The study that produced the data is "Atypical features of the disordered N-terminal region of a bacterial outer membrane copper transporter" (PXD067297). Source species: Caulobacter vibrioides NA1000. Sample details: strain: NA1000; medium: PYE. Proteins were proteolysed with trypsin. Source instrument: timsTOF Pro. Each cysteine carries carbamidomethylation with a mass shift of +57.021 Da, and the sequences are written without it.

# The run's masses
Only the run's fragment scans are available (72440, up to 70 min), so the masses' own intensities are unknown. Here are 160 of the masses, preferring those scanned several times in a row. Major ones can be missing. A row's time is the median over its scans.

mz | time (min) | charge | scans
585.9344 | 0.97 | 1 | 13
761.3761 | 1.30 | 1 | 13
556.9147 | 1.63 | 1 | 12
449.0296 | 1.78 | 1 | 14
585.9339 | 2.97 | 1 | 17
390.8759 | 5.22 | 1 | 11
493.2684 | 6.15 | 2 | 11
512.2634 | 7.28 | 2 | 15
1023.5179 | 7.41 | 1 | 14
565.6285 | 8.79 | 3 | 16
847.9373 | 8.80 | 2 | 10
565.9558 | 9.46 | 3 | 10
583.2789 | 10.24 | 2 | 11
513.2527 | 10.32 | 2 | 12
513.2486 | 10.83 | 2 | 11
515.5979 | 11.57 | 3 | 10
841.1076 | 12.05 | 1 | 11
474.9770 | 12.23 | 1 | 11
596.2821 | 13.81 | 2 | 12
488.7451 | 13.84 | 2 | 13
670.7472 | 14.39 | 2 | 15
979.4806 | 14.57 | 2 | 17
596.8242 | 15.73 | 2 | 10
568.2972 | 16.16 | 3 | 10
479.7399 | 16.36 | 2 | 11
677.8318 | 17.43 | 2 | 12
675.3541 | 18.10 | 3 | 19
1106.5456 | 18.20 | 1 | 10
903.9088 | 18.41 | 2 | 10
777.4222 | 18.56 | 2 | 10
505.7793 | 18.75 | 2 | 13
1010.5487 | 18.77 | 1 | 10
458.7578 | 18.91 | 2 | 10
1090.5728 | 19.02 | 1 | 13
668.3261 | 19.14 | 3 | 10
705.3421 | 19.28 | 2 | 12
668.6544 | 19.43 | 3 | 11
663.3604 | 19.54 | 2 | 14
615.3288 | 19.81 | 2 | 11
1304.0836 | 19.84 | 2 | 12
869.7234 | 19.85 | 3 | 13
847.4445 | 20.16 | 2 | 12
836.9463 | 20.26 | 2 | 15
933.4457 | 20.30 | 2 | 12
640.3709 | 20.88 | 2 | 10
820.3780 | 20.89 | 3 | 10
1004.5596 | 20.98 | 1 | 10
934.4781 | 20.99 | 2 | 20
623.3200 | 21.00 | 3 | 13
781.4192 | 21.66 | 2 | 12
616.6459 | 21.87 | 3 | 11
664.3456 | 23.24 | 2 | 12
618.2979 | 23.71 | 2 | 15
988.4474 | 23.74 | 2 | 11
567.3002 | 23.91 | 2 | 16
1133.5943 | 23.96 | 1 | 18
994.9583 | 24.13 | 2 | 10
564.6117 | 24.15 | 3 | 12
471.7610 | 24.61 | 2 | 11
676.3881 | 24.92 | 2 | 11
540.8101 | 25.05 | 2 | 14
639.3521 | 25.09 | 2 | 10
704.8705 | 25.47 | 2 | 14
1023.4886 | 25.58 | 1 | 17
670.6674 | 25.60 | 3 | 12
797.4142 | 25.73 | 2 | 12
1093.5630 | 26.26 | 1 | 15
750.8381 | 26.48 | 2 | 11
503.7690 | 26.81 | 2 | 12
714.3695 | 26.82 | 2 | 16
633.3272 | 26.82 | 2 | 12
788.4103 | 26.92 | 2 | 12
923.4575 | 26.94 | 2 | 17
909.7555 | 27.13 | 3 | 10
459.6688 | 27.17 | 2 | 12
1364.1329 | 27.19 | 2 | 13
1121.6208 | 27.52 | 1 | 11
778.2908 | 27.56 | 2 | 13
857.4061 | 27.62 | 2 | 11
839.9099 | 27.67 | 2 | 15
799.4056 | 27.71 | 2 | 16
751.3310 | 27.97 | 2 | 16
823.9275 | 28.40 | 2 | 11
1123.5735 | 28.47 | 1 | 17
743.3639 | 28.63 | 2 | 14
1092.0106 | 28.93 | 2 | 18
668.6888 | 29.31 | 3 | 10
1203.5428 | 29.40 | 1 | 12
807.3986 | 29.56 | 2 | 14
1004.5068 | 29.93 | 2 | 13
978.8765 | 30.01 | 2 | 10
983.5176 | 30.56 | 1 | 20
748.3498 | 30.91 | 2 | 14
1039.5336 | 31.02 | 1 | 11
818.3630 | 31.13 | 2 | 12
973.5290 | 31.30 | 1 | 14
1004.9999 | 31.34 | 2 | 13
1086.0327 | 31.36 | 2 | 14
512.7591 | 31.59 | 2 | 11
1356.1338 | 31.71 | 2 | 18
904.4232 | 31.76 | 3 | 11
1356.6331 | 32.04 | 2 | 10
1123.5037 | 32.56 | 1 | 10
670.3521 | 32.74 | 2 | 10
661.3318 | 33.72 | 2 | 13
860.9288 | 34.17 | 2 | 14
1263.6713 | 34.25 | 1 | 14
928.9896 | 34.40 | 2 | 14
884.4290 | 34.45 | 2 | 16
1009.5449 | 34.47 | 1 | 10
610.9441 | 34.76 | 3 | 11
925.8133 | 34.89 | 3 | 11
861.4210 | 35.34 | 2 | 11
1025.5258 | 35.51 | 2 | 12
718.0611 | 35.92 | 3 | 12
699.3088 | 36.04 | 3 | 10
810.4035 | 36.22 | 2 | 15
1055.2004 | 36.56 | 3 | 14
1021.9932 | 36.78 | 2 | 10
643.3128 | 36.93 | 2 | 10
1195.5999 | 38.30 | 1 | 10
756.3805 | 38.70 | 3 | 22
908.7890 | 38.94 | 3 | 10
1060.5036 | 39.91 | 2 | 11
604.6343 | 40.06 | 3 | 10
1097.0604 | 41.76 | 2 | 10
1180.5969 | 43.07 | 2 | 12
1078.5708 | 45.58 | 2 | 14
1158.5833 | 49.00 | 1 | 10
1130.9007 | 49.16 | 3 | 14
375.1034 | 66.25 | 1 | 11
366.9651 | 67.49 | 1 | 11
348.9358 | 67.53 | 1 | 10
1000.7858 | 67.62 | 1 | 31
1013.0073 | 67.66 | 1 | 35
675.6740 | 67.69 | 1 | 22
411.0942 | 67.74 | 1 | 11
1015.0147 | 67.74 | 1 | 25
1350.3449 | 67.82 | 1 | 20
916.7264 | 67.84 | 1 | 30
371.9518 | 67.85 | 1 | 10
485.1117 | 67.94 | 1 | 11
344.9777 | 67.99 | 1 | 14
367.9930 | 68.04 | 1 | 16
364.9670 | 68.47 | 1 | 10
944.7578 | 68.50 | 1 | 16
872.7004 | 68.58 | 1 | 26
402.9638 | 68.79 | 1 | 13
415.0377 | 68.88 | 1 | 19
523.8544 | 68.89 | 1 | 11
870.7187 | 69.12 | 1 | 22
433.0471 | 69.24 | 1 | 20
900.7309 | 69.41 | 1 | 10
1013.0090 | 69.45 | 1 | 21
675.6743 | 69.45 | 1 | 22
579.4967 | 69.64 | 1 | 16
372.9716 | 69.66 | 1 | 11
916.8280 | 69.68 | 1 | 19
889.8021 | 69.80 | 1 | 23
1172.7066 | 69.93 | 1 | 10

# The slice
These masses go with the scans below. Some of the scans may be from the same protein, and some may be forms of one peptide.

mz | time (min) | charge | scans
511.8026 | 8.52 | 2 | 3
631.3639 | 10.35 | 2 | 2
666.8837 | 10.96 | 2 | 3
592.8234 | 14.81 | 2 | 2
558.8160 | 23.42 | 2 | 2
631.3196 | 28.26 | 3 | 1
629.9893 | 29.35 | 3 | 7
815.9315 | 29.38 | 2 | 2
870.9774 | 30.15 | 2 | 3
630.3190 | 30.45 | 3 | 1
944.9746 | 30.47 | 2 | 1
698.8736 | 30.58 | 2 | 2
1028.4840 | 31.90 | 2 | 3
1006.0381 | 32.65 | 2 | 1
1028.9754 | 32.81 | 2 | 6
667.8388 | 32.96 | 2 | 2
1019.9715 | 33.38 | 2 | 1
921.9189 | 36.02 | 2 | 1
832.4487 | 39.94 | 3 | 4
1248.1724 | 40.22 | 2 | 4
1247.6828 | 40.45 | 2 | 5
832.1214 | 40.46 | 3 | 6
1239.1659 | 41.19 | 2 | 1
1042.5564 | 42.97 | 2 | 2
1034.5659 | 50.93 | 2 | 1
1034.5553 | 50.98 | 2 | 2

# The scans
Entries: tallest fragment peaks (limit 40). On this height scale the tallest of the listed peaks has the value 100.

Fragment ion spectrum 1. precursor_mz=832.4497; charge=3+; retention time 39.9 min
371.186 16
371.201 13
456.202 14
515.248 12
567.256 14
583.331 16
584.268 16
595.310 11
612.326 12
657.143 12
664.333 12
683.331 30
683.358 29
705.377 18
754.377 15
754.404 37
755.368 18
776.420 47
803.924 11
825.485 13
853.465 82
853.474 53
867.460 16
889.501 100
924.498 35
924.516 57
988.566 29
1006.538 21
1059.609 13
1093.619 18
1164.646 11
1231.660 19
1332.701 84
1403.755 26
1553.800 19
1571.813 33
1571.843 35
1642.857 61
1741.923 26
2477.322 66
Peak annotations:
y7	705.377
y8	776.420
y9	889.501
y10	988.566
y11	1059.609
y13	1231.660
y14	1332.701
y15	1403.755
y17	1571.813
y18	1642.857
y19	1741.923
y22(2+)	1006.538
b3	371.186
b5	612.326
b7	754.404
b8	853.474
b9	924.516
y17-H2O	1553.800
b5-NH3	595.310
a8	825.485
First choice: LEQLQAAVAPAATN(deam)GAVLATGETLGK
Match probability: 95%
From: Stalk-specific protein X (stpX, A0A0H3C927)

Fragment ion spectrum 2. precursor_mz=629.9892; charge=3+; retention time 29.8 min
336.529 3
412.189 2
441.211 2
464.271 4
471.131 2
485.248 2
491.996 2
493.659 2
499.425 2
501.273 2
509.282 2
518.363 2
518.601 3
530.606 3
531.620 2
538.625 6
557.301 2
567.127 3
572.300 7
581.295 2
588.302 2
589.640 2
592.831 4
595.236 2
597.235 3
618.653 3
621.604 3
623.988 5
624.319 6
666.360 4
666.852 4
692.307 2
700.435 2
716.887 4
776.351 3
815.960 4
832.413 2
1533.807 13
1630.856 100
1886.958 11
Peak annotations:
y6	572.300
y9(2+)	464.271
y10(2+)	557.301
y11(2+)	592.831
y12(2+)	666.360
y13(2+)	716.887
y14	1533.807
y15	1630.856
p-H2O(3+)	623.988
p-NH3(3+)	624.319
internal AWQV	485.248
First choice: AGEPTTFAWQVKPGAEAK
Match probability: 90%
From: Stalk-specific protein X (stpX, A0A0H3C927)

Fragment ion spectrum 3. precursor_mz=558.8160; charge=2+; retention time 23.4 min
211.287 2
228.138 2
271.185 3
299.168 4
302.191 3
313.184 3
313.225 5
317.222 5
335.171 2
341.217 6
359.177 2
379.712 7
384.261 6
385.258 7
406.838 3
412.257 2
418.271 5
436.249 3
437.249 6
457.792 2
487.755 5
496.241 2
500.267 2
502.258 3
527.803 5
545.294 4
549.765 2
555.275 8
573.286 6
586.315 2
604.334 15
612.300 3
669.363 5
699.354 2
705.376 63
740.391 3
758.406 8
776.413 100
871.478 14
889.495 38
Compared with scan 1, the neutral mass is about 1378.71 Da lighter. The peaks in common include scan 1's y7, y8 and y9.
Peak annotations:
y3	317.222
y4	418.271
y6	604.334
y7	705.376
y8	776.413
y9	889.495
b3	228.138
b4	341.217
b5	412.257
b8	699.354
y6-H2O	586.315
y8-H2O	758.406
y8-H2O(2+)	379.712
y9-H2O	871.478
y9-H2O(2+)	436.249
a4	313.225
a5	384.261
First choice: GAVLATGETLGK
Match probability: 99%
From: Stalk-specific protein X (stpX, A0A0H3C927)

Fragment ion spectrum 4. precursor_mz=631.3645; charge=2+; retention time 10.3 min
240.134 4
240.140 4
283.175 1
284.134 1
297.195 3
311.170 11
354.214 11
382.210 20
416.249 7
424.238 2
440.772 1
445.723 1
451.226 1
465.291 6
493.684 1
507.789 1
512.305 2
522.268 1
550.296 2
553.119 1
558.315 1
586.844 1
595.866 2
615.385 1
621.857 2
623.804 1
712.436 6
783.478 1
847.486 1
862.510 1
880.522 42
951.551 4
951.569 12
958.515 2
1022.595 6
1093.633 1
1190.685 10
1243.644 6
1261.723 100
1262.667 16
Peak annotations:
y4	416.249
y6	615.385
y7	712.436
y8	783.478
y9	880.522
y9(2+)	440.772
y10	951.569
y11	1022.595
y12	1093.633
y13	1190.685
b3	240.134
b4	311.170
b5	382.210
b7	550.296
b12(2+)	507.789
b13(2+)	558.315
y9-H2O	862.510
y13-H2O(2+)	586.844
a4	283.175
a5	354.214
p	1261.723
First choice: APAAAPAPAKPATK
Match probability: 99%
From: Stalk-specific protein X (stpX, A0A0H3C927)

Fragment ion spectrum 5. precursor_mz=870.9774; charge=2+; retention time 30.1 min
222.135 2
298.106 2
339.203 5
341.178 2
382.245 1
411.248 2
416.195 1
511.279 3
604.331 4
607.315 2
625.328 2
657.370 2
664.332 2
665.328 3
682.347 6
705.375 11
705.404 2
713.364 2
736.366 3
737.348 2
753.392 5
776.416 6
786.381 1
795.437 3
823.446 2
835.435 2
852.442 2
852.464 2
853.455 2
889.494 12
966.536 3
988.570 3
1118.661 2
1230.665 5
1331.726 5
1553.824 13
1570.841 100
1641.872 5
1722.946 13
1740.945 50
Relative to scan 3, the neutral mass is about 624.32 Da heavier. Shared peaks include scan 3's y6, y7, y8 and y9. Shifted by that mass: scan 3's b3 to 852.464 (b10 here).
Peak annotations:
y6	604.331
y7	705.375
y8	776.416
y9	889.494
y10	988.570
y13	1230.665
y14	1331.726
y17	1570.841
y18	1641.872
b4	339.203
b6	511.279
b7	625.328
b8	682.347
b9	753.392
b10	852.464
y17-NH3	1553.824
b7-H2O	607.315
b8-H2O	664.332
b8-NH3	665.328
b9-NH3	736.366
b10-NH3	835.435
p	1740.945
First choice: VAPAATNGAVLATGETLGK
Match probability: 99%
From: Stalk-specific protein X (stpX, A0A0H3C927)

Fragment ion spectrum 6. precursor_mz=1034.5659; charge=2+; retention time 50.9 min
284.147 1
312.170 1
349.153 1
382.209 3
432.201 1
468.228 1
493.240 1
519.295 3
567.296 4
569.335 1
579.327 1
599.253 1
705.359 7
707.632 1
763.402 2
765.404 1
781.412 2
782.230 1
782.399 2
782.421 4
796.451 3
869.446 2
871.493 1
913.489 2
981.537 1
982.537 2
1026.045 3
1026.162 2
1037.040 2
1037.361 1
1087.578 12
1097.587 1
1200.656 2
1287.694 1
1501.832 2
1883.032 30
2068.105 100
Peak annotations:
y4	519.295
y6	705.359
y10	1087.578
y11	1200.656
y12	1287.694
y14	1501.832
y18	1883.032
b6	567.296
b8	781.412
b10	981.537
b8-H2O	763.402
p-NH3(2+)	1026.045
p	2068.105
internal PGQV	382.209
First choice: GQPGQVTLSLPATLGEMIQK
Match probability: 90%
From: Stalk-specific protein X (stpX, A0A0H3C927)

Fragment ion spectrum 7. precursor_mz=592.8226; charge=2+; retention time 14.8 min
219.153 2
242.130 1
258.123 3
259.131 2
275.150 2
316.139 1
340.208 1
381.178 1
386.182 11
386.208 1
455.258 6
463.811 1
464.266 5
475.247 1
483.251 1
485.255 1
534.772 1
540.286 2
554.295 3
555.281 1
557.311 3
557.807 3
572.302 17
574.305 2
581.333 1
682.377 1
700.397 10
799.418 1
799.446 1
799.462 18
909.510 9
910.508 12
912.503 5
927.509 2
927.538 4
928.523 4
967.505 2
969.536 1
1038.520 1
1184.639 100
Relative to scan 2, this peptide measures about 703.32 Da lighter. The peaks in common include scan 2's y6, y9(2+) and y10(2+). Shifted by that mass: that scan's y15 to 927.538 (y9 here).
Peak annotations:
y5	475.247
y6	572.302
y7	700.397
y8	799.462
y9	927.538
y9(2+)	464.266
y10(2+)	557.311
b2	258.123
b3	386.182
b4	485.255
b9	967.505
b10	1038.520
y6-H2O	554.295
y6-NH3	555.281
y7-H2O	682.377
y9-H2O	909.510
y9-NH3	910.508
y9-H2O(2+)	455.258
p	1184.639
First choice: AWQVKPGAEAK
Match probability: 99%
From: Stalk-specific protein X (stpX, A0A0H3C927)

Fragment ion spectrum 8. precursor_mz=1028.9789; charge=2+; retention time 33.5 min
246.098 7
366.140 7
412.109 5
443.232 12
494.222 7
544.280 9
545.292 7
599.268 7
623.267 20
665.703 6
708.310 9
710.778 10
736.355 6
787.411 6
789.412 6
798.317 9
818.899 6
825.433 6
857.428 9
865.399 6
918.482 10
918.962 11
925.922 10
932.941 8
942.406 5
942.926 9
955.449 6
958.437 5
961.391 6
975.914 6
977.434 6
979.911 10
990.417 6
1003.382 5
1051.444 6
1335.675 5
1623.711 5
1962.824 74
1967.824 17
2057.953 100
Peak annotations:
y4	443.232
y5	544.280
b5	494.222
b6	623.267
b7	736.355
b8	865.399
b10	1051.444
y17-H2O(2+)	925.922
First choice: TSAYAELQ(deam)GEGYEITPNGR
Match probability: 50%
Alternative assignments: TSAYAELQGEGYEITPNGR picked at isotope +1 - 35%
Either deamidation, or the instrument picked a heavier isotope.
From: Stalk-specific protein X (stpX, A0A0H3C927), if the peptide is right

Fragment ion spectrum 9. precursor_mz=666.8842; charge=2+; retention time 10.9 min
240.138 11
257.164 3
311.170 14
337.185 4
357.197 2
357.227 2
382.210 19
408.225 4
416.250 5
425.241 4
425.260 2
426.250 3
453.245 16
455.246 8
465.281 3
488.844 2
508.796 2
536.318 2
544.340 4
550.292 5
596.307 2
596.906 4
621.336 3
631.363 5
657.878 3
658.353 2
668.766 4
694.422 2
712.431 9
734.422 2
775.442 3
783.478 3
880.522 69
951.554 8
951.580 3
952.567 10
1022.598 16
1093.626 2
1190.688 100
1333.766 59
Compared with scan 4, this peptide measures about 71.04 Da heavier. Recurring here: that scan's y4, y7, y8, y9, y10, y11, y12 and y13. Shifted by that mass: that scan's b3 to 311.170 (b4 here), b4 to 382.210 (b5 here), b5 to 453.245 (b6 here), b7 to 621.336 (b8 here).
Peak annotations:
y4	416.250
y5	544.340
y7	712.431
y8	783.478
y9	880.522
y10	951.554
y11	1022.598
y12	1093.626
y13	1190.688
y14(2+)	631.363
b3	240.138
b4	311.170
b5	382.210
b6	453.245
b7	550.292
b8	621.336
y7-H2O	694.422
p-H2O(2+)	657.878
internal APAP	337.185
internal PAAAP	408.225
internal PAPAK	465.281
First choice: AAPAAAPAPAKPATK
Match probability: 99%
From: Stalk-specific protein X (stpX, A0A0H3C927)

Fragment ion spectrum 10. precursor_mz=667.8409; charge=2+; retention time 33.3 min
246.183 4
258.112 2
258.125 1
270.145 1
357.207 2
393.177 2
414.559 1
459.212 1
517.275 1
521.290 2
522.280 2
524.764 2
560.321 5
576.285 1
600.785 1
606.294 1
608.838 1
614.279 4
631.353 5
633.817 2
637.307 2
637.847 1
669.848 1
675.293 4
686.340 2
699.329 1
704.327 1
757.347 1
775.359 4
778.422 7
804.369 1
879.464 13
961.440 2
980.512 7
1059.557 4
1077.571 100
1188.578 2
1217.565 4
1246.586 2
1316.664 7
Peak annotations:
y2	246.183
y4	560.321
y5	631.353
y6	778.422
y7	879.464
y8	980.512
y9	1077.571
b3	258.112
b7	704.327
b8	775.359
b9	961.440
b11	1188.578
y3-NH3	357.207
y9-H2O	1059.557
y11-NH3	1246.586
b8-H2O	757.347
internal AW	258.125
First choice: AGEPTTFAWQVK
Match probability: 99%
From: Stalk-specific protein X (stpX, A0A0H3C927)

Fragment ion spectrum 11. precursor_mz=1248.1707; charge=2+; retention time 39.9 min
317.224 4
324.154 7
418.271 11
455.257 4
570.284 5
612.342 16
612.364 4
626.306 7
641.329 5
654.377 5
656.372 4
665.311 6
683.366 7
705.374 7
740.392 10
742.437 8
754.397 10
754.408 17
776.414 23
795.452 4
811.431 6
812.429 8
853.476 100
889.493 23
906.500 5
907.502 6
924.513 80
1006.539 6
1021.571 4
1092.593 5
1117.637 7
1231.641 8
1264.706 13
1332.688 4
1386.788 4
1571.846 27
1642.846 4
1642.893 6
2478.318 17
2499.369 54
The same neutral mass as scan 1, at another charge and at about the same time. The peaks in common include that scan's y7, y8, y9, y13, y14, y17, y18 and y22(2+).
Peak annotations:
y3	317.224
y4	418.271
y7	705.374
y8	776.414
y9	889.493
y13	1231.641
y14	1332.688
y17	1571.846
y18	1642.846
y22(2+)	1006.539
b5	612.342
b6	683.366
b7	754.408
b8	853.476
b9	924.513
b10	1021.571
b11	1092.593
b13	1264.706
b9-H2O	906.500
b9-NH3	907.502
First choice: LEQLQAAVAPAATN(deam)GAVLATGETLGK
Match probability: 90%
From: Stalk-specific protein X (stpX, A0A0H3C927)

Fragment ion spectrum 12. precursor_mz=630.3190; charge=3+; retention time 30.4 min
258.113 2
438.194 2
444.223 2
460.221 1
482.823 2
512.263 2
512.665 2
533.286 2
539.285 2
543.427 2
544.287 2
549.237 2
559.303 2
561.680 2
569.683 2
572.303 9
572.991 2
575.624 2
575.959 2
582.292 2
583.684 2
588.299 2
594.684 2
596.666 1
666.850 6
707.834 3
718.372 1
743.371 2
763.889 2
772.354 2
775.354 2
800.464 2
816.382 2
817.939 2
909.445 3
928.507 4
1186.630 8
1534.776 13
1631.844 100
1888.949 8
Compared with scan 2, this peptide measures about 0.99 Da heavier. Recurring here: that scan's y6. Moved by the same mass, divided by the ion's charge: scan 2's y12(2+) to 666.850, y14 to 1534.776, y15 to 1631.844.
Peak annotations:
y6	572.303
y9	928.507
y12(2+)	666.850
y14	1534.776
y15	1631.844
y17(2+)	909.445
b3	258.113
b8	775.354
b5-H2O	438.194
p	1888.949
First choice: AGEPTTFAWQ(deam)VKPGAEAK
Match probability: 85%
From: Stalk-specific protein X (stpX, A0A0H3C927)

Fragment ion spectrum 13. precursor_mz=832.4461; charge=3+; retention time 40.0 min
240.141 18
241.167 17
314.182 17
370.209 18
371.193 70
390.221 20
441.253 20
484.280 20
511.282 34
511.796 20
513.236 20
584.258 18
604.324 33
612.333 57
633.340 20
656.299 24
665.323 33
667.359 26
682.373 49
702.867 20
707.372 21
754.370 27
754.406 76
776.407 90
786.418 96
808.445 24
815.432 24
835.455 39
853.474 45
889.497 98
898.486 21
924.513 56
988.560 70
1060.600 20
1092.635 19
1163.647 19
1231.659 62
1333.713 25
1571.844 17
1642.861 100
The same neutral mass as scan 11, at another charge and at about the same time. Shared peaks include scan 11's b7, b8, b9, y8, y9, y13, y17 and y18.
Peak annotations:
y6	604.324
y8	776.407
y9	889.497
y10	988.560
y13	1231.659
y17	1571.844
y17(2+)	786.418
y18	1642.861
b3	371.193
b4	484.280
b5	612.333
b7	754.406
b8	853.474
b9	924.513
b12	1163.647
y20-NH3(2+)	898.486
b8-H2O	835.455
internal QLQ	370.209
First choice: LEQLQAAVAPAATN(deam)GAVLATGETLGK
Match probability: 75%
From: Stalk-specific protein X (stpX, A0A0H3C927), if the peptide is right

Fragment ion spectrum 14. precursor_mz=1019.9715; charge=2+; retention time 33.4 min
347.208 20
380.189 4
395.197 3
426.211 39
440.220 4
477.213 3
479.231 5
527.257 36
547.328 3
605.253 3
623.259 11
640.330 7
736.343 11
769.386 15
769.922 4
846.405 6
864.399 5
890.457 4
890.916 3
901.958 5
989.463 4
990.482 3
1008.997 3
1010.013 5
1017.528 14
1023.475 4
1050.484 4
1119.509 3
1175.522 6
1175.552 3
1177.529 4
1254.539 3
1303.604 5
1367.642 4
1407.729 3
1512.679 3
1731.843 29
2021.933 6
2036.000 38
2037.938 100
Peak annotations:
y4	426.211
y5	527.257
y6	640.330
y7	769.386
y9	989.463
y11	1175.522
y12	1303.604
b6	623.259
b7	736.343
b8	864.399
b10	1050.484
b14	1512.679
b6-H2O	605.253
b8-H2O	846.405
First choice: TSAYAELQGEGYEITPN(-nh3)GR
Match probability: 35%
From: Stalk-specific protein X (stpX, A0A0H3C927), if the peptide is right

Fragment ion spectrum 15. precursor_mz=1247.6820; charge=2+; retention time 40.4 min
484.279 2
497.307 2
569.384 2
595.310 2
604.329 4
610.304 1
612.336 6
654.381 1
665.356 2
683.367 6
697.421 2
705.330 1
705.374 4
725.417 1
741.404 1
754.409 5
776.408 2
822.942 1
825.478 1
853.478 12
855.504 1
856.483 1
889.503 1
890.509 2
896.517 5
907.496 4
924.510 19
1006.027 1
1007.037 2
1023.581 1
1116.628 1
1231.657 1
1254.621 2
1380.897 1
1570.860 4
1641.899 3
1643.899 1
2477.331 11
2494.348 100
Relative to scan 11, the neutral mass is about 0.98 Da lighter. Shared peaks include that scan's b5, b6, b7, b8, b9, y7, y8 and y9. Moved by the same mass: that scan's y17 to 1570.860, y18 to 1641.899.
Peak annotations:
y6	604.329
y7	705.374
y8	776.408
y9	889.503
y12	1116.628
y17	1570.860
y18	1641.899
y22(2+)	1006.027
b4	484.279
b5	612.336
b6	683.367
b7	754.409
b8	853.478
b9	924.510
b5-NH3	595.310
b6-H2O	665.356
b9-NH3	907.496
a8	825.478
a9	896.517
p	2494.348
First choice: LEQLQAAVAPAATNGAVLATGETLGK
Match probability: 90%
From: Stalk-specific protein X (stpX, A0A0H3C927)

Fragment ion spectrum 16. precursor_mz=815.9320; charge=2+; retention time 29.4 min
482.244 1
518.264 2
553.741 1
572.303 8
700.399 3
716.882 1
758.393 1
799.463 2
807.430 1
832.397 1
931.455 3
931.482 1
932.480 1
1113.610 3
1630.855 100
Relative to scan 7, the neutral mass is about 446.22 Da heavier. Shared peaks include that scan's y6, y7 and y8. Shifted by that mass: that scan's b3 to 832.397 (b7 here), b4 to 931.455 (b8 here).
Peak annotations:
y6	572.303
y7	700.399
y8	799.463
y10	1113.610
y13(2+)	716.882
b5	518.264
b7	832.397
b8	931.455
y14-H2O(2+)	758.393
p-NH3(2+)	807.430
p	1630.855
First choice: PTTFAWQVKPGAEAK
Match probability: 90%
From: Stalk-specific protein X (stpX, A0A0H3C927)

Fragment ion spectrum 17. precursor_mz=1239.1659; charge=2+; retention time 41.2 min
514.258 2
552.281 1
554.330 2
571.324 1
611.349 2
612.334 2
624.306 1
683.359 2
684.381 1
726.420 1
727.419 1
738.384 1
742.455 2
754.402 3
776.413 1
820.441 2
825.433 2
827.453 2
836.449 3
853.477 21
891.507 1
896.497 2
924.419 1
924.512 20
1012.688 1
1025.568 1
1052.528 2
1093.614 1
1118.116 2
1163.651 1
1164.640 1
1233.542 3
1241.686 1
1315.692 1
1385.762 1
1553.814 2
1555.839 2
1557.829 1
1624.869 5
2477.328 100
Peak annotations:
y8	776.413
y17	1553.814
y18	1624.869
y24(2+)	1118.116
b5	612.334
b6	683.359
b7	754.402
b8	853.477
b9	924.512
b12	1163.651
b8-NH3	836.449
p	2477.328
First choice: LEQLQAAVAPAATN(-nh3)GAVLATGETLGK
Match probability: 35%
From: Stalk-specific protein X (stpX, A0A0H3C927), if the peptide is right

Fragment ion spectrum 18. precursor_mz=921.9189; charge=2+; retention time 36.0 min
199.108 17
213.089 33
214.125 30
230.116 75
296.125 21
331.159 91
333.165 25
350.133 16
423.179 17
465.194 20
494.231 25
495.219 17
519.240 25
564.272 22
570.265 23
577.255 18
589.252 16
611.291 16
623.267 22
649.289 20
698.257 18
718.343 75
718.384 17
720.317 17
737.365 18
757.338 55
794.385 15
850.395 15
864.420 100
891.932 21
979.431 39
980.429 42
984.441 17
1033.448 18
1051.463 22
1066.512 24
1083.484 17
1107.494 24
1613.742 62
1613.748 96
Peak annotations:
y2	230.116
y3	331.159
y9	979.431
b5	494.231
b6	623.267
b8	864.420
b11	1107.494
b15	1613.742
y2-NH3	213.089
b7-H2O	718.343
b10-NH3	1033.448
internal TP	199.108
internal EGY	350.133
y9+i	980.429
First choice: TSAYAELQGEGYEITPN
Match probability: 85%
From: Stalk-specific protein X (stpX, A0A0H3C927)

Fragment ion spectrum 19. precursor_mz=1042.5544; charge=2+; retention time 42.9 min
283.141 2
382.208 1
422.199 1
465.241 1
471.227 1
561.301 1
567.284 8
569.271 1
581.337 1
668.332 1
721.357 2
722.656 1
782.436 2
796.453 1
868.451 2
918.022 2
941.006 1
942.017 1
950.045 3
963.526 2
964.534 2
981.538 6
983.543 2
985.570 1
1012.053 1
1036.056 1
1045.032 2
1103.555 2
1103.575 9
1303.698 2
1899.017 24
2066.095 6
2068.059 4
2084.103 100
Compared with scan 6, the neutral mass is about 15.98 Da heavier. The peaks in common include scan 6's b6 and b10. Moved by the same mass: scan 6's y10 to 1103.575, y12 to 1303.698, y18 to 1899.017.
Peak annotations:
y6	721.357
y10	1103.575
y12	1303.698
y18	1899.017
b3	283.141
b6	567.284
b7	668.332
b9	868.451
b10	981.538
y18-H2O(2+)	941.006
b10-H2O	963.526
p	2084.103
internal PGQV	382.208
First choice: GQPGQVTLSLPATLGEM(ox)IQK
Match probability: 90%
From: Stalk-specific protein X (stpX, A0A0H3C927)

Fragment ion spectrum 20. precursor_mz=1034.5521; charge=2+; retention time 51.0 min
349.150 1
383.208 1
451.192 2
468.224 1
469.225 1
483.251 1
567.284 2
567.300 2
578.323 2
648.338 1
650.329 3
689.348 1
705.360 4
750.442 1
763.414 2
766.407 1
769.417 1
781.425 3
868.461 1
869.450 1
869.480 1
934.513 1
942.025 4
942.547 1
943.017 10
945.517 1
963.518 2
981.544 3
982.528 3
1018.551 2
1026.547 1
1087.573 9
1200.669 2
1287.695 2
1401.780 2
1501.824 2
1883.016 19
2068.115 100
Same precursor as scan 6 and at about the same time. Recurring here: scan 6's b8, b10, y6, y10, y11, y12, y14 and y18.
Peak annotations:
y5	648.338
y6	705.360
y10	1087.573
y11	1200.669
y12	1287.695
y14	1501.824
y18	1883.016
y18(2+)	942.025
b5	468.224
b6	567.284
b8	781.425
b9	868.461
b10	981.544
b5-NH3	451.192
b7-H2O	650.329
b8-H2O	763.414
b10-H2O	963.518
p	2068.115
First choice: GQPGQVTLSLPATLGEMIQK
Match probability: 90%
From: Stalk-specific protein X (stpX, A0A0H3C927)

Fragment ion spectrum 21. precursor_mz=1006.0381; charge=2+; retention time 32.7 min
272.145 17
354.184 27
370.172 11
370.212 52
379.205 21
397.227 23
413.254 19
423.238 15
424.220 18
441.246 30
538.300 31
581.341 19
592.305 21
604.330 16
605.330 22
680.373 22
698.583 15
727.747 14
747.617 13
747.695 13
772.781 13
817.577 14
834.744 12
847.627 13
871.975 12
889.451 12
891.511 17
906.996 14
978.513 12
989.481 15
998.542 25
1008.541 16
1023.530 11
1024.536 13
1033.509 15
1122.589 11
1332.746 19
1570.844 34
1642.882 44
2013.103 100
Compared with scan 5, this peptide measures about 270.12 Da heavier. Shared peaks include that scan's y6 and y17. Shifted by that mass: that scan's b9 to 1023.530 (b12 here), b10 to 1122.589 (b13 here).
Peak annotations:
y6	604.330
y17	1570.844
b4	370.212
b5	441.246
b6	538.300
b8	680.373
b12	1023.530
b13	1122.589
b5-H2O	423.238
b5-NH3	424.220
b7-NH3	592.305
a5	413.254
b12+i	1024.536
First choice: QAAVAPAATNGAVLATGETLGK
Match probability: 90%
From: Stalk-specific protein X (stpX, A0A0H3C927)

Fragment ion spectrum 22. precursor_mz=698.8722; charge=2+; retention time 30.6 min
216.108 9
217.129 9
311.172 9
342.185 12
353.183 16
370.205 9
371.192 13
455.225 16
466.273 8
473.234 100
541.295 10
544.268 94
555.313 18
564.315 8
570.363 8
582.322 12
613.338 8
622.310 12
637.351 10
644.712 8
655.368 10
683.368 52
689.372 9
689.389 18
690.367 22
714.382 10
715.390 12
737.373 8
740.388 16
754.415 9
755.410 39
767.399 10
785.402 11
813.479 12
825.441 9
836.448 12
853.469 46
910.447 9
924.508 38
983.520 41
Relative to scan 15, this peptide measures about 1097.62 Da lighter. Recurring here: scan 15's b6, b7, b8 and b9. Shifted by that mass: that scan's y17 to 473.234 (y5 here), y18 to 544.268 (y6 here).
Peak annotations:
y5	473.234
y6	544.268
y8	714.382
y9	785.402
b3	371.192
b6	683.368
b7	754.415
b8	853.469
b9	924.508
y5-H2O	455.225
y9-H2O	767.399
b3-H2O	353.183
b4-H2O	466.273
b7-NH3	737.373
b8-NH3	836.448
p-NH3(2+)	690.367
internal APAA	311.172
internal QLQ	370.205
First choice: LEQLQAAVAPAATN
Match probability: 90%
From: Stalk-specific protein X (stpX, A0A0H3C927)

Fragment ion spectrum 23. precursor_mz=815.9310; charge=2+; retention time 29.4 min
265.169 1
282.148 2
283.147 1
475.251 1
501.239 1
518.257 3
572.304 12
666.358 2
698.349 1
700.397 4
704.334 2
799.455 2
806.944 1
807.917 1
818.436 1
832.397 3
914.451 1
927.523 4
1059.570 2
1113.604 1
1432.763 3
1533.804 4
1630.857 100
The same precursor as scan 16 and at about the same time. Shared peaks include that scan's b5, b7, y6, y7 and y10.
Peak annotations:
y5	475.251
y6	572.304
y7	700.397
y9	927.523
y10	1113.604
y12(2+)	666.358
y13	1432.763
y14	1533.804
b5	518.257
b6	704.334
b7	832.397
b9	1059.570
b3-H2O	282.148
b13-H2O(2+)	698.349
p	1630.857
First choice: PTTFAWQVKPGAEAK
Match probability: 99%
From: Stalk-specific protein X (stpX, A0A0H3C927)

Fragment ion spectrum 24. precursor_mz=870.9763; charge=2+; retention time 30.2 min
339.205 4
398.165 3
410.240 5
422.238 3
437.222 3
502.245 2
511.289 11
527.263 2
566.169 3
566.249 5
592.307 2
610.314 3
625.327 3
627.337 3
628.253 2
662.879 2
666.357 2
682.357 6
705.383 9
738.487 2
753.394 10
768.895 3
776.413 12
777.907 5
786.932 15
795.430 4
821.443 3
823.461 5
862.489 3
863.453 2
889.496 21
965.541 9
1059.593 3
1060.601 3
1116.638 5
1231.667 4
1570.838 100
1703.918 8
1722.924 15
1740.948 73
The same precursor as scan 5 and at about the same time. Recurring here: scan 5's b6, b7, b8, b9, y7, y8, y9 and y17.
Peak annotations:
y7	705.383
y8	776.413
y9	889.496
y11	1059.593
y12	1116.638
y14(2+)	666.357
y17	1570.838
y18(2+)	821.443
b4	339.205
b5	410.240
b6	511.289
b7	625.327
b8	682.357
b9	753.394
b11	965.541
p	1740.948
y11+i	1060.601
First choice: VAPAATNGAVLATGETLGK
Match probability: 99%
From: Stalk-specific protein X (stpX, A0A0H3C927)

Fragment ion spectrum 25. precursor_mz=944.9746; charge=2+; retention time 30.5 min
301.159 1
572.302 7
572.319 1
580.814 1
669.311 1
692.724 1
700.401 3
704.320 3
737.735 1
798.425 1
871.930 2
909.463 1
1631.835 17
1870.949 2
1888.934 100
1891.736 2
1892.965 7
Same neutral mass as scan 12, in a different charge state and at about the same time. The peaks in common include that scan's y6, y15 and y17(2+).
Peak annotations:
y6	572.302
y7	700.401
y15	1631.835
y17(2+)	909.463
b7	704.320
b17(2+)	871.930
p	1888.934
First choice: AGEPTTFAWQ(deam)VKPGAEAK
Match probability: 85%
From: Stalk-specific protein X (stpX, A0A0H3C927)

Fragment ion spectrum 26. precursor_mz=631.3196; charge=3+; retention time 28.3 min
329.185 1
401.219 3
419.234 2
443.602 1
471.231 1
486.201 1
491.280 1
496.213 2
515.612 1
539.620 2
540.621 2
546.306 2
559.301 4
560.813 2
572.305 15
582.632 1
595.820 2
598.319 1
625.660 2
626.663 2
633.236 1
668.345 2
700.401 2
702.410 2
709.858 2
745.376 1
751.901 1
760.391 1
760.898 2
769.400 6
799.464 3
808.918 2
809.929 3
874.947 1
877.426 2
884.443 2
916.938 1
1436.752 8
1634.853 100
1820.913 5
Compared with scan 2, the neutral mass is about 3.99 Da heavier. Recurring here: that scan's y6. Moved by the same mass, divided by the ion's charge: scan 2's y10(2+) to 559.301, y12(2+) to 668.345, y15 to 1634.853.
Peak annotations:
y6	572.305
y7	700.401
y8	799.464
y10(2+)	559.301
y12(2+)	668.345
y13	1436.752
y14(2+)	769.400
y15	1634.853
y17	1820.913
y3-H2O	329.185
y14-H2O(2+)	760.391
y14-NH3(2+)	760.898
y15-H2O(2+)	808.918
internal W(kyn)QVK	546.306
First choice: AGEPTTFAW(kyn)QVKPGAEAK
Match probability: 85%
From: Stalk-specific protein X (stpX, A0A0H3C927)

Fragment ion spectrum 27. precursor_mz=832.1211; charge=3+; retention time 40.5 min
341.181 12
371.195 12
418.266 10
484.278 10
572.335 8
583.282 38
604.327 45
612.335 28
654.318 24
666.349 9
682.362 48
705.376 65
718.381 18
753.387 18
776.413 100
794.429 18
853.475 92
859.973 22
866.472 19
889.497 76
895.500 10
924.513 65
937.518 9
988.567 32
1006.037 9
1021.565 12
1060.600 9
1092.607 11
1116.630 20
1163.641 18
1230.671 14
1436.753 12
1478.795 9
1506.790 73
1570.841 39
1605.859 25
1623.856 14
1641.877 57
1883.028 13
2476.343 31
The same neutral mass as scan 15, at another charge and at about the same time. The peaks in common include scan 15's y6, y7, y8, y9, y12, y17, y18 and y22(2+).
Peak annotations:
y4	418.266
y6	604.327
y7	705.376
y8	776.413
y9	889.497
y10	988.567
y12	1116.630
y13	1230.671
y17	1570.841
y18	1641.877
y21	1883.028
y22(2+)	1006.037
y25(3+)	794.429
b3	371.195
b4	484.278
b5	612.335
b8	853.475
b9	924.513
b10	1021.565
b11	1092.607
b12	1163.641
b16	1506.790
b17	1605.859
y18-H2O	1623.856
a16	1478.795
internal PAAT	341.181
First choice: LEQLQAAVAPAATNGAVLATGETLGK
Match probability: 99%
From: Stalk-specific protein X (stpX, A0A0H3C927)

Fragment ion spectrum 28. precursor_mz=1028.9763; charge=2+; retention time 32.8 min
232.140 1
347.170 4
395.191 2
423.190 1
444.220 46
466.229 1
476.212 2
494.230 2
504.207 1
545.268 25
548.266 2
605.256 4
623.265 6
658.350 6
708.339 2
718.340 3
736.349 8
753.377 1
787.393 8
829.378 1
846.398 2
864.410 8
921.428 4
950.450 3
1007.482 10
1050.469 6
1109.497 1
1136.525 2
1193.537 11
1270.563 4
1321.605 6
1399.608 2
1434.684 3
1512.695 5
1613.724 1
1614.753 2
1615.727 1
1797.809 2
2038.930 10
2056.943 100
Relative to scan 18, the neutral mass is about 214.11 Da heavier. The peaks in common include scan 18's b5, b6, b8 and b15. Moved by the same mass: that scan's y2 to 444.220 (y4 here), y3 to 545.268 (y5 here), y9 to 1193.537 (y11 here).
Peak annotations:
y2	232.140
y3	347.170
y4	444.220
y5	545.268
y6	658.350
y7	787.393
y8	950.450
y9	1007.482
y10	1136.525
y11	1193.537
y12	1321.605
y13	1434.684
y16	1797.809
b4	423.190
b5	494.230
b6	623.265
b7	736.349
b8	864.410
b9	921.428
b10	1050.469
b12	1270.563
b13	1399.608
b14	1512.695
b15	1613.724
b5-H2O	476.212
b6-H2O	605.256
b7-H2O	718.340
b8-H2O	846.398
a4	395.191
a5	466.229
p	2056.943
First choice: TSAYAELQGEGYEITPN(deam)GR
Match probability: 95%
From: Stalk-specific protein X (stpX, A0A0H3C927)

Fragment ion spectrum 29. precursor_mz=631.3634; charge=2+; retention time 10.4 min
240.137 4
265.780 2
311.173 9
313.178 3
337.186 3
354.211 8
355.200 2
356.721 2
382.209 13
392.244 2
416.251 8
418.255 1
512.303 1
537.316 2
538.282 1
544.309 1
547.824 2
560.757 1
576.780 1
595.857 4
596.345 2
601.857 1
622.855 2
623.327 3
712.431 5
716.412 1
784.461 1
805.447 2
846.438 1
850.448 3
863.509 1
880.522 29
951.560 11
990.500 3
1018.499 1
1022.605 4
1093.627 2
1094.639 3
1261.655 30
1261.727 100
The same precursor as scan 4 and at about the same time. Recurring here: scan 4's b4, b5, y4, y7, y9, y10, y11 and y12.
Peak annotations:
y4	416.251
y7	712.431
y7(2+)	356.721
y8(2+)	392.244
y9	880.522
y10	951.560
y11	1022.605
y12	1093.627
y13(2+)	595.857
b3	240.137
b4	311.173
b5	382.209
y9-NH3	863.509
a5	354.211
p-NH3(2+)	622.855
p	1261.727
internal APAP	337.186
y12+i	1094.639
First choice: APAAAPAPAKPATK
Match probability: 99%
From: Stalk-specific protein X (stpX, A0A0H3C927)

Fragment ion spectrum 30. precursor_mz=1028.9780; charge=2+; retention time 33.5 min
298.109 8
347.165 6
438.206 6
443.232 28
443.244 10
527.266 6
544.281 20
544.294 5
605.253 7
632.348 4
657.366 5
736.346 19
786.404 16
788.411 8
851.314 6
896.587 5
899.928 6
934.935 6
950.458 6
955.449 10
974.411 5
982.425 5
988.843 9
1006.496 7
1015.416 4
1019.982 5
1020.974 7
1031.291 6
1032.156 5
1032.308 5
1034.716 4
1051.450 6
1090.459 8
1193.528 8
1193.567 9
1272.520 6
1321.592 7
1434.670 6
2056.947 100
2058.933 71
Peak annotations:
y4	443.232
y5	544.281
y6	657.366
y7	786.404
y9	1006.496
y12	1321.592
y13	1434.670
y17(2+)	934.935
b7	736.346
b10	1051.450
b6-H2O	605.253
b11-H2O	1090.459
First choice: TSAYAELQ(deam)GEGYEITPNGR
Match probability: 50%
From: Stalk-specific protein X (stpX, A0A0H3C927), if the peptide is right

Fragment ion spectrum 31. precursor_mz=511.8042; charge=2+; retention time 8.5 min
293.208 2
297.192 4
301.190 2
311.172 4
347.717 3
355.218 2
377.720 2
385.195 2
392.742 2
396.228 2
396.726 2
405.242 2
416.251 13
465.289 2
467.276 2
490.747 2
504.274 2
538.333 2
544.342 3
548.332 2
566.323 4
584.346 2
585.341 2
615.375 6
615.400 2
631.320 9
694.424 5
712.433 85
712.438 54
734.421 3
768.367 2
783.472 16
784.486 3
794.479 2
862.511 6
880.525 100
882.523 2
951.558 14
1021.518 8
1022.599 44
Relative to scan 29, the neutral mass is about 239.12 Da lighter. Recurring here: that scan's y4, y7, y9 and y10. Moved by the same mass: that scan's y11 to 783.472 (y8 here).
Peak annotations:
y4	416.251
y5	544.342
y6	615.375
y7	712.433
y8	783.472
y9	880.525
y10	951.558
b4	311.172
y3-H2O	301.190
y7-H2O	694.424
y7-H2O(2+)	347.717
y9-H2O	862.511
y10-H2O(2+)	467.276
p	1022.599
internal PAK	297.192
First choice: AAPAPAKPATK
Match probability: 99%
From: Stalk-specific protein X (stpX, A0A0H3C927)

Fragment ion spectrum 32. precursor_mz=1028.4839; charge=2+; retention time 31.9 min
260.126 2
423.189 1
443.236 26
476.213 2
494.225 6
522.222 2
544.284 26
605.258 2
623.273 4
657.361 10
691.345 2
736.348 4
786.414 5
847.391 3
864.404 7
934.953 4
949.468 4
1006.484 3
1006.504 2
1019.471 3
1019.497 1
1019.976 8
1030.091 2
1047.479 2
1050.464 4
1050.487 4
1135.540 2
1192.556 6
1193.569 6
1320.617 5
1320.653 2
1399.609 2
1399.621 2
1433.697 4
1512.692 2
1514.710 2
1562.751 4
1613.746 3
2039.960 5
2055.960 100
Against scan 28, the neutral mass is about 0.98 Da lighter. The peaks in common include scan 28's b5, b6, b7, b8, b10, b13, b14 and b15. Moved by the same mass: scan 28's y4 to 443.236, y5 to 544.284, y6 to 657.361, y7 to 786.414, y8 to 949.468.
Peak annotations:
y4	443.236
y5	544.284
y6	657.361
y7	786.414
y8	949.468
y9	1006.504
y10	1135.540
y11	1192.556
y12	1320.617
y13	1433.697
y14	1562.751
b3	260.126
b4	423.189
b5	494.225
b6	623.273
b7	736.348
b8	864.404
b10	1050.464
b13	1399.609
b14	1512.692
b15	1613.746
b5-H2O	476.213
b6-H2O	605.258
b8-NH3	847.391
p-H2O(2+)	1019.471
p-NH3(2+)	1019.976
p	2055.960
y11+i	1193.569
First choice: TSAYAELQGEGYEITPNGR
Match probability: 99%
From: Stalk-specific protein X (stpX, A0A0H3C927)

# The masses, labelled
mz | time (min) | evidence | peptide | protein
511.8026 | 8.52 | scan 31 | AAPAPAKPATK | stpX
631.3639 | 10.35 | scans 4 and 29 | APAAAPAPAKPATK | stpX
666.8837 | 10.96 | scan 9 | AAPAAAPAPAKPATK | stpX
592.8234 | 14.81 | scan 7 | AWQVKPGAEAK | stpX
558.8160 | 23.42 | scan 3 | GAVLATGETLGK | stpX
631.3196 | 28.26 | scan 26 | AGEPTTFAW(kyn)QVKPGAEAK | stpX
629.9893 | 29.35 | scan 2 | AGEPTTFAWQVKPGAEAK | stpX
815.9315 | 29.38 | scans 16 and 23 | PTTFAWQVKPGAEAK | stpX
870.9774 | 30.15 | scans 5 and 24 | VAPAATNGAVLATGETLGK | stpX
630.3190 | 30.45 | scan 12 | AGEPTTFAWQ(deam)VKPGAEAK | stpX
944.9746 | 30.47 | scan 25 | AGEPTTFAWQ(deam)VKPGAEAK | stpX
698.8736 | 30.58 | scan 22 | LEQLQAAVAPAATN | stpX
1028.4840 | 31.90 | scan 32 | TSAYAELQGEGYEITPNGR | stpX
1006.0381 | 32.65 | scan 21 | QAAVAPAATNGAVLATGETLGK | stpX
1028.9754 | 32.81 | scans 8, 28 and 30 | TSAYAELQGEGYEITPN(deam)GR | stpX
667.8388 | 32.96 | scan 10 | AGEPTTFAWQVK | stpX
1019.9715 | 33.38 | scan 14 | TSAYAELQGEGYEITPN(-nh3)GR (only a guess) | stpX, if the peptide is right
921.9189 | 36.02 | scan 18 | TSAYAELQGEGYEITPN | stpX
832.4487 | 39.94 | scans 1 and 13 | LEQLQAAVAPAATN(deam)GAVLATGETLGK | stpX
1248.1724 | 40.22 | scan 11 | LEQLQAAVAPAATN(deam)GAVLATGETLGK | stpX
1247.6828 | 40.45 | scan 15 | LEQLQAAVAPAATNGAVLATGETLGK | stpX
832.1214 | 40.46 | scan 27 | LEQLQAAVAPAATNGAVLATGETLGK | stpX
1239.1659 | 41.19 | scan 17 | LEQLQAAVAPAATN(-nh3)GAVLATGETLGK (only a guess) | stpX, if the peptide is right
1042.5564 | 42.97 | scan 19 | GQPGQVTLSLPATLGEM(ox)IQK | stpX
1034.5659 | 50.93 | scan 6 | GQPGQVTLSLPATLGEMIQK | stpX
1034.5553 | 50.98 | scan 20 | GQPGQVTLSLPATLGEMIQK | stpX

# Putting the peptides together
- Scans 1, 2, 3, 4, 5, 6, 7, 9, 10, 11, 12, 15, 16, 18, 19, 20, 21, 22, 23, 24, 25, 26, 27, 28, 29, 31 and 32: 15 peptides of Stalk-specific protein X (stpX, A0A0H3C927). These scans cover residues 186-246, 260-278 and 285-302 of its 642 residues. Scans 8, 13, 14, 17 and 30 may belong here too.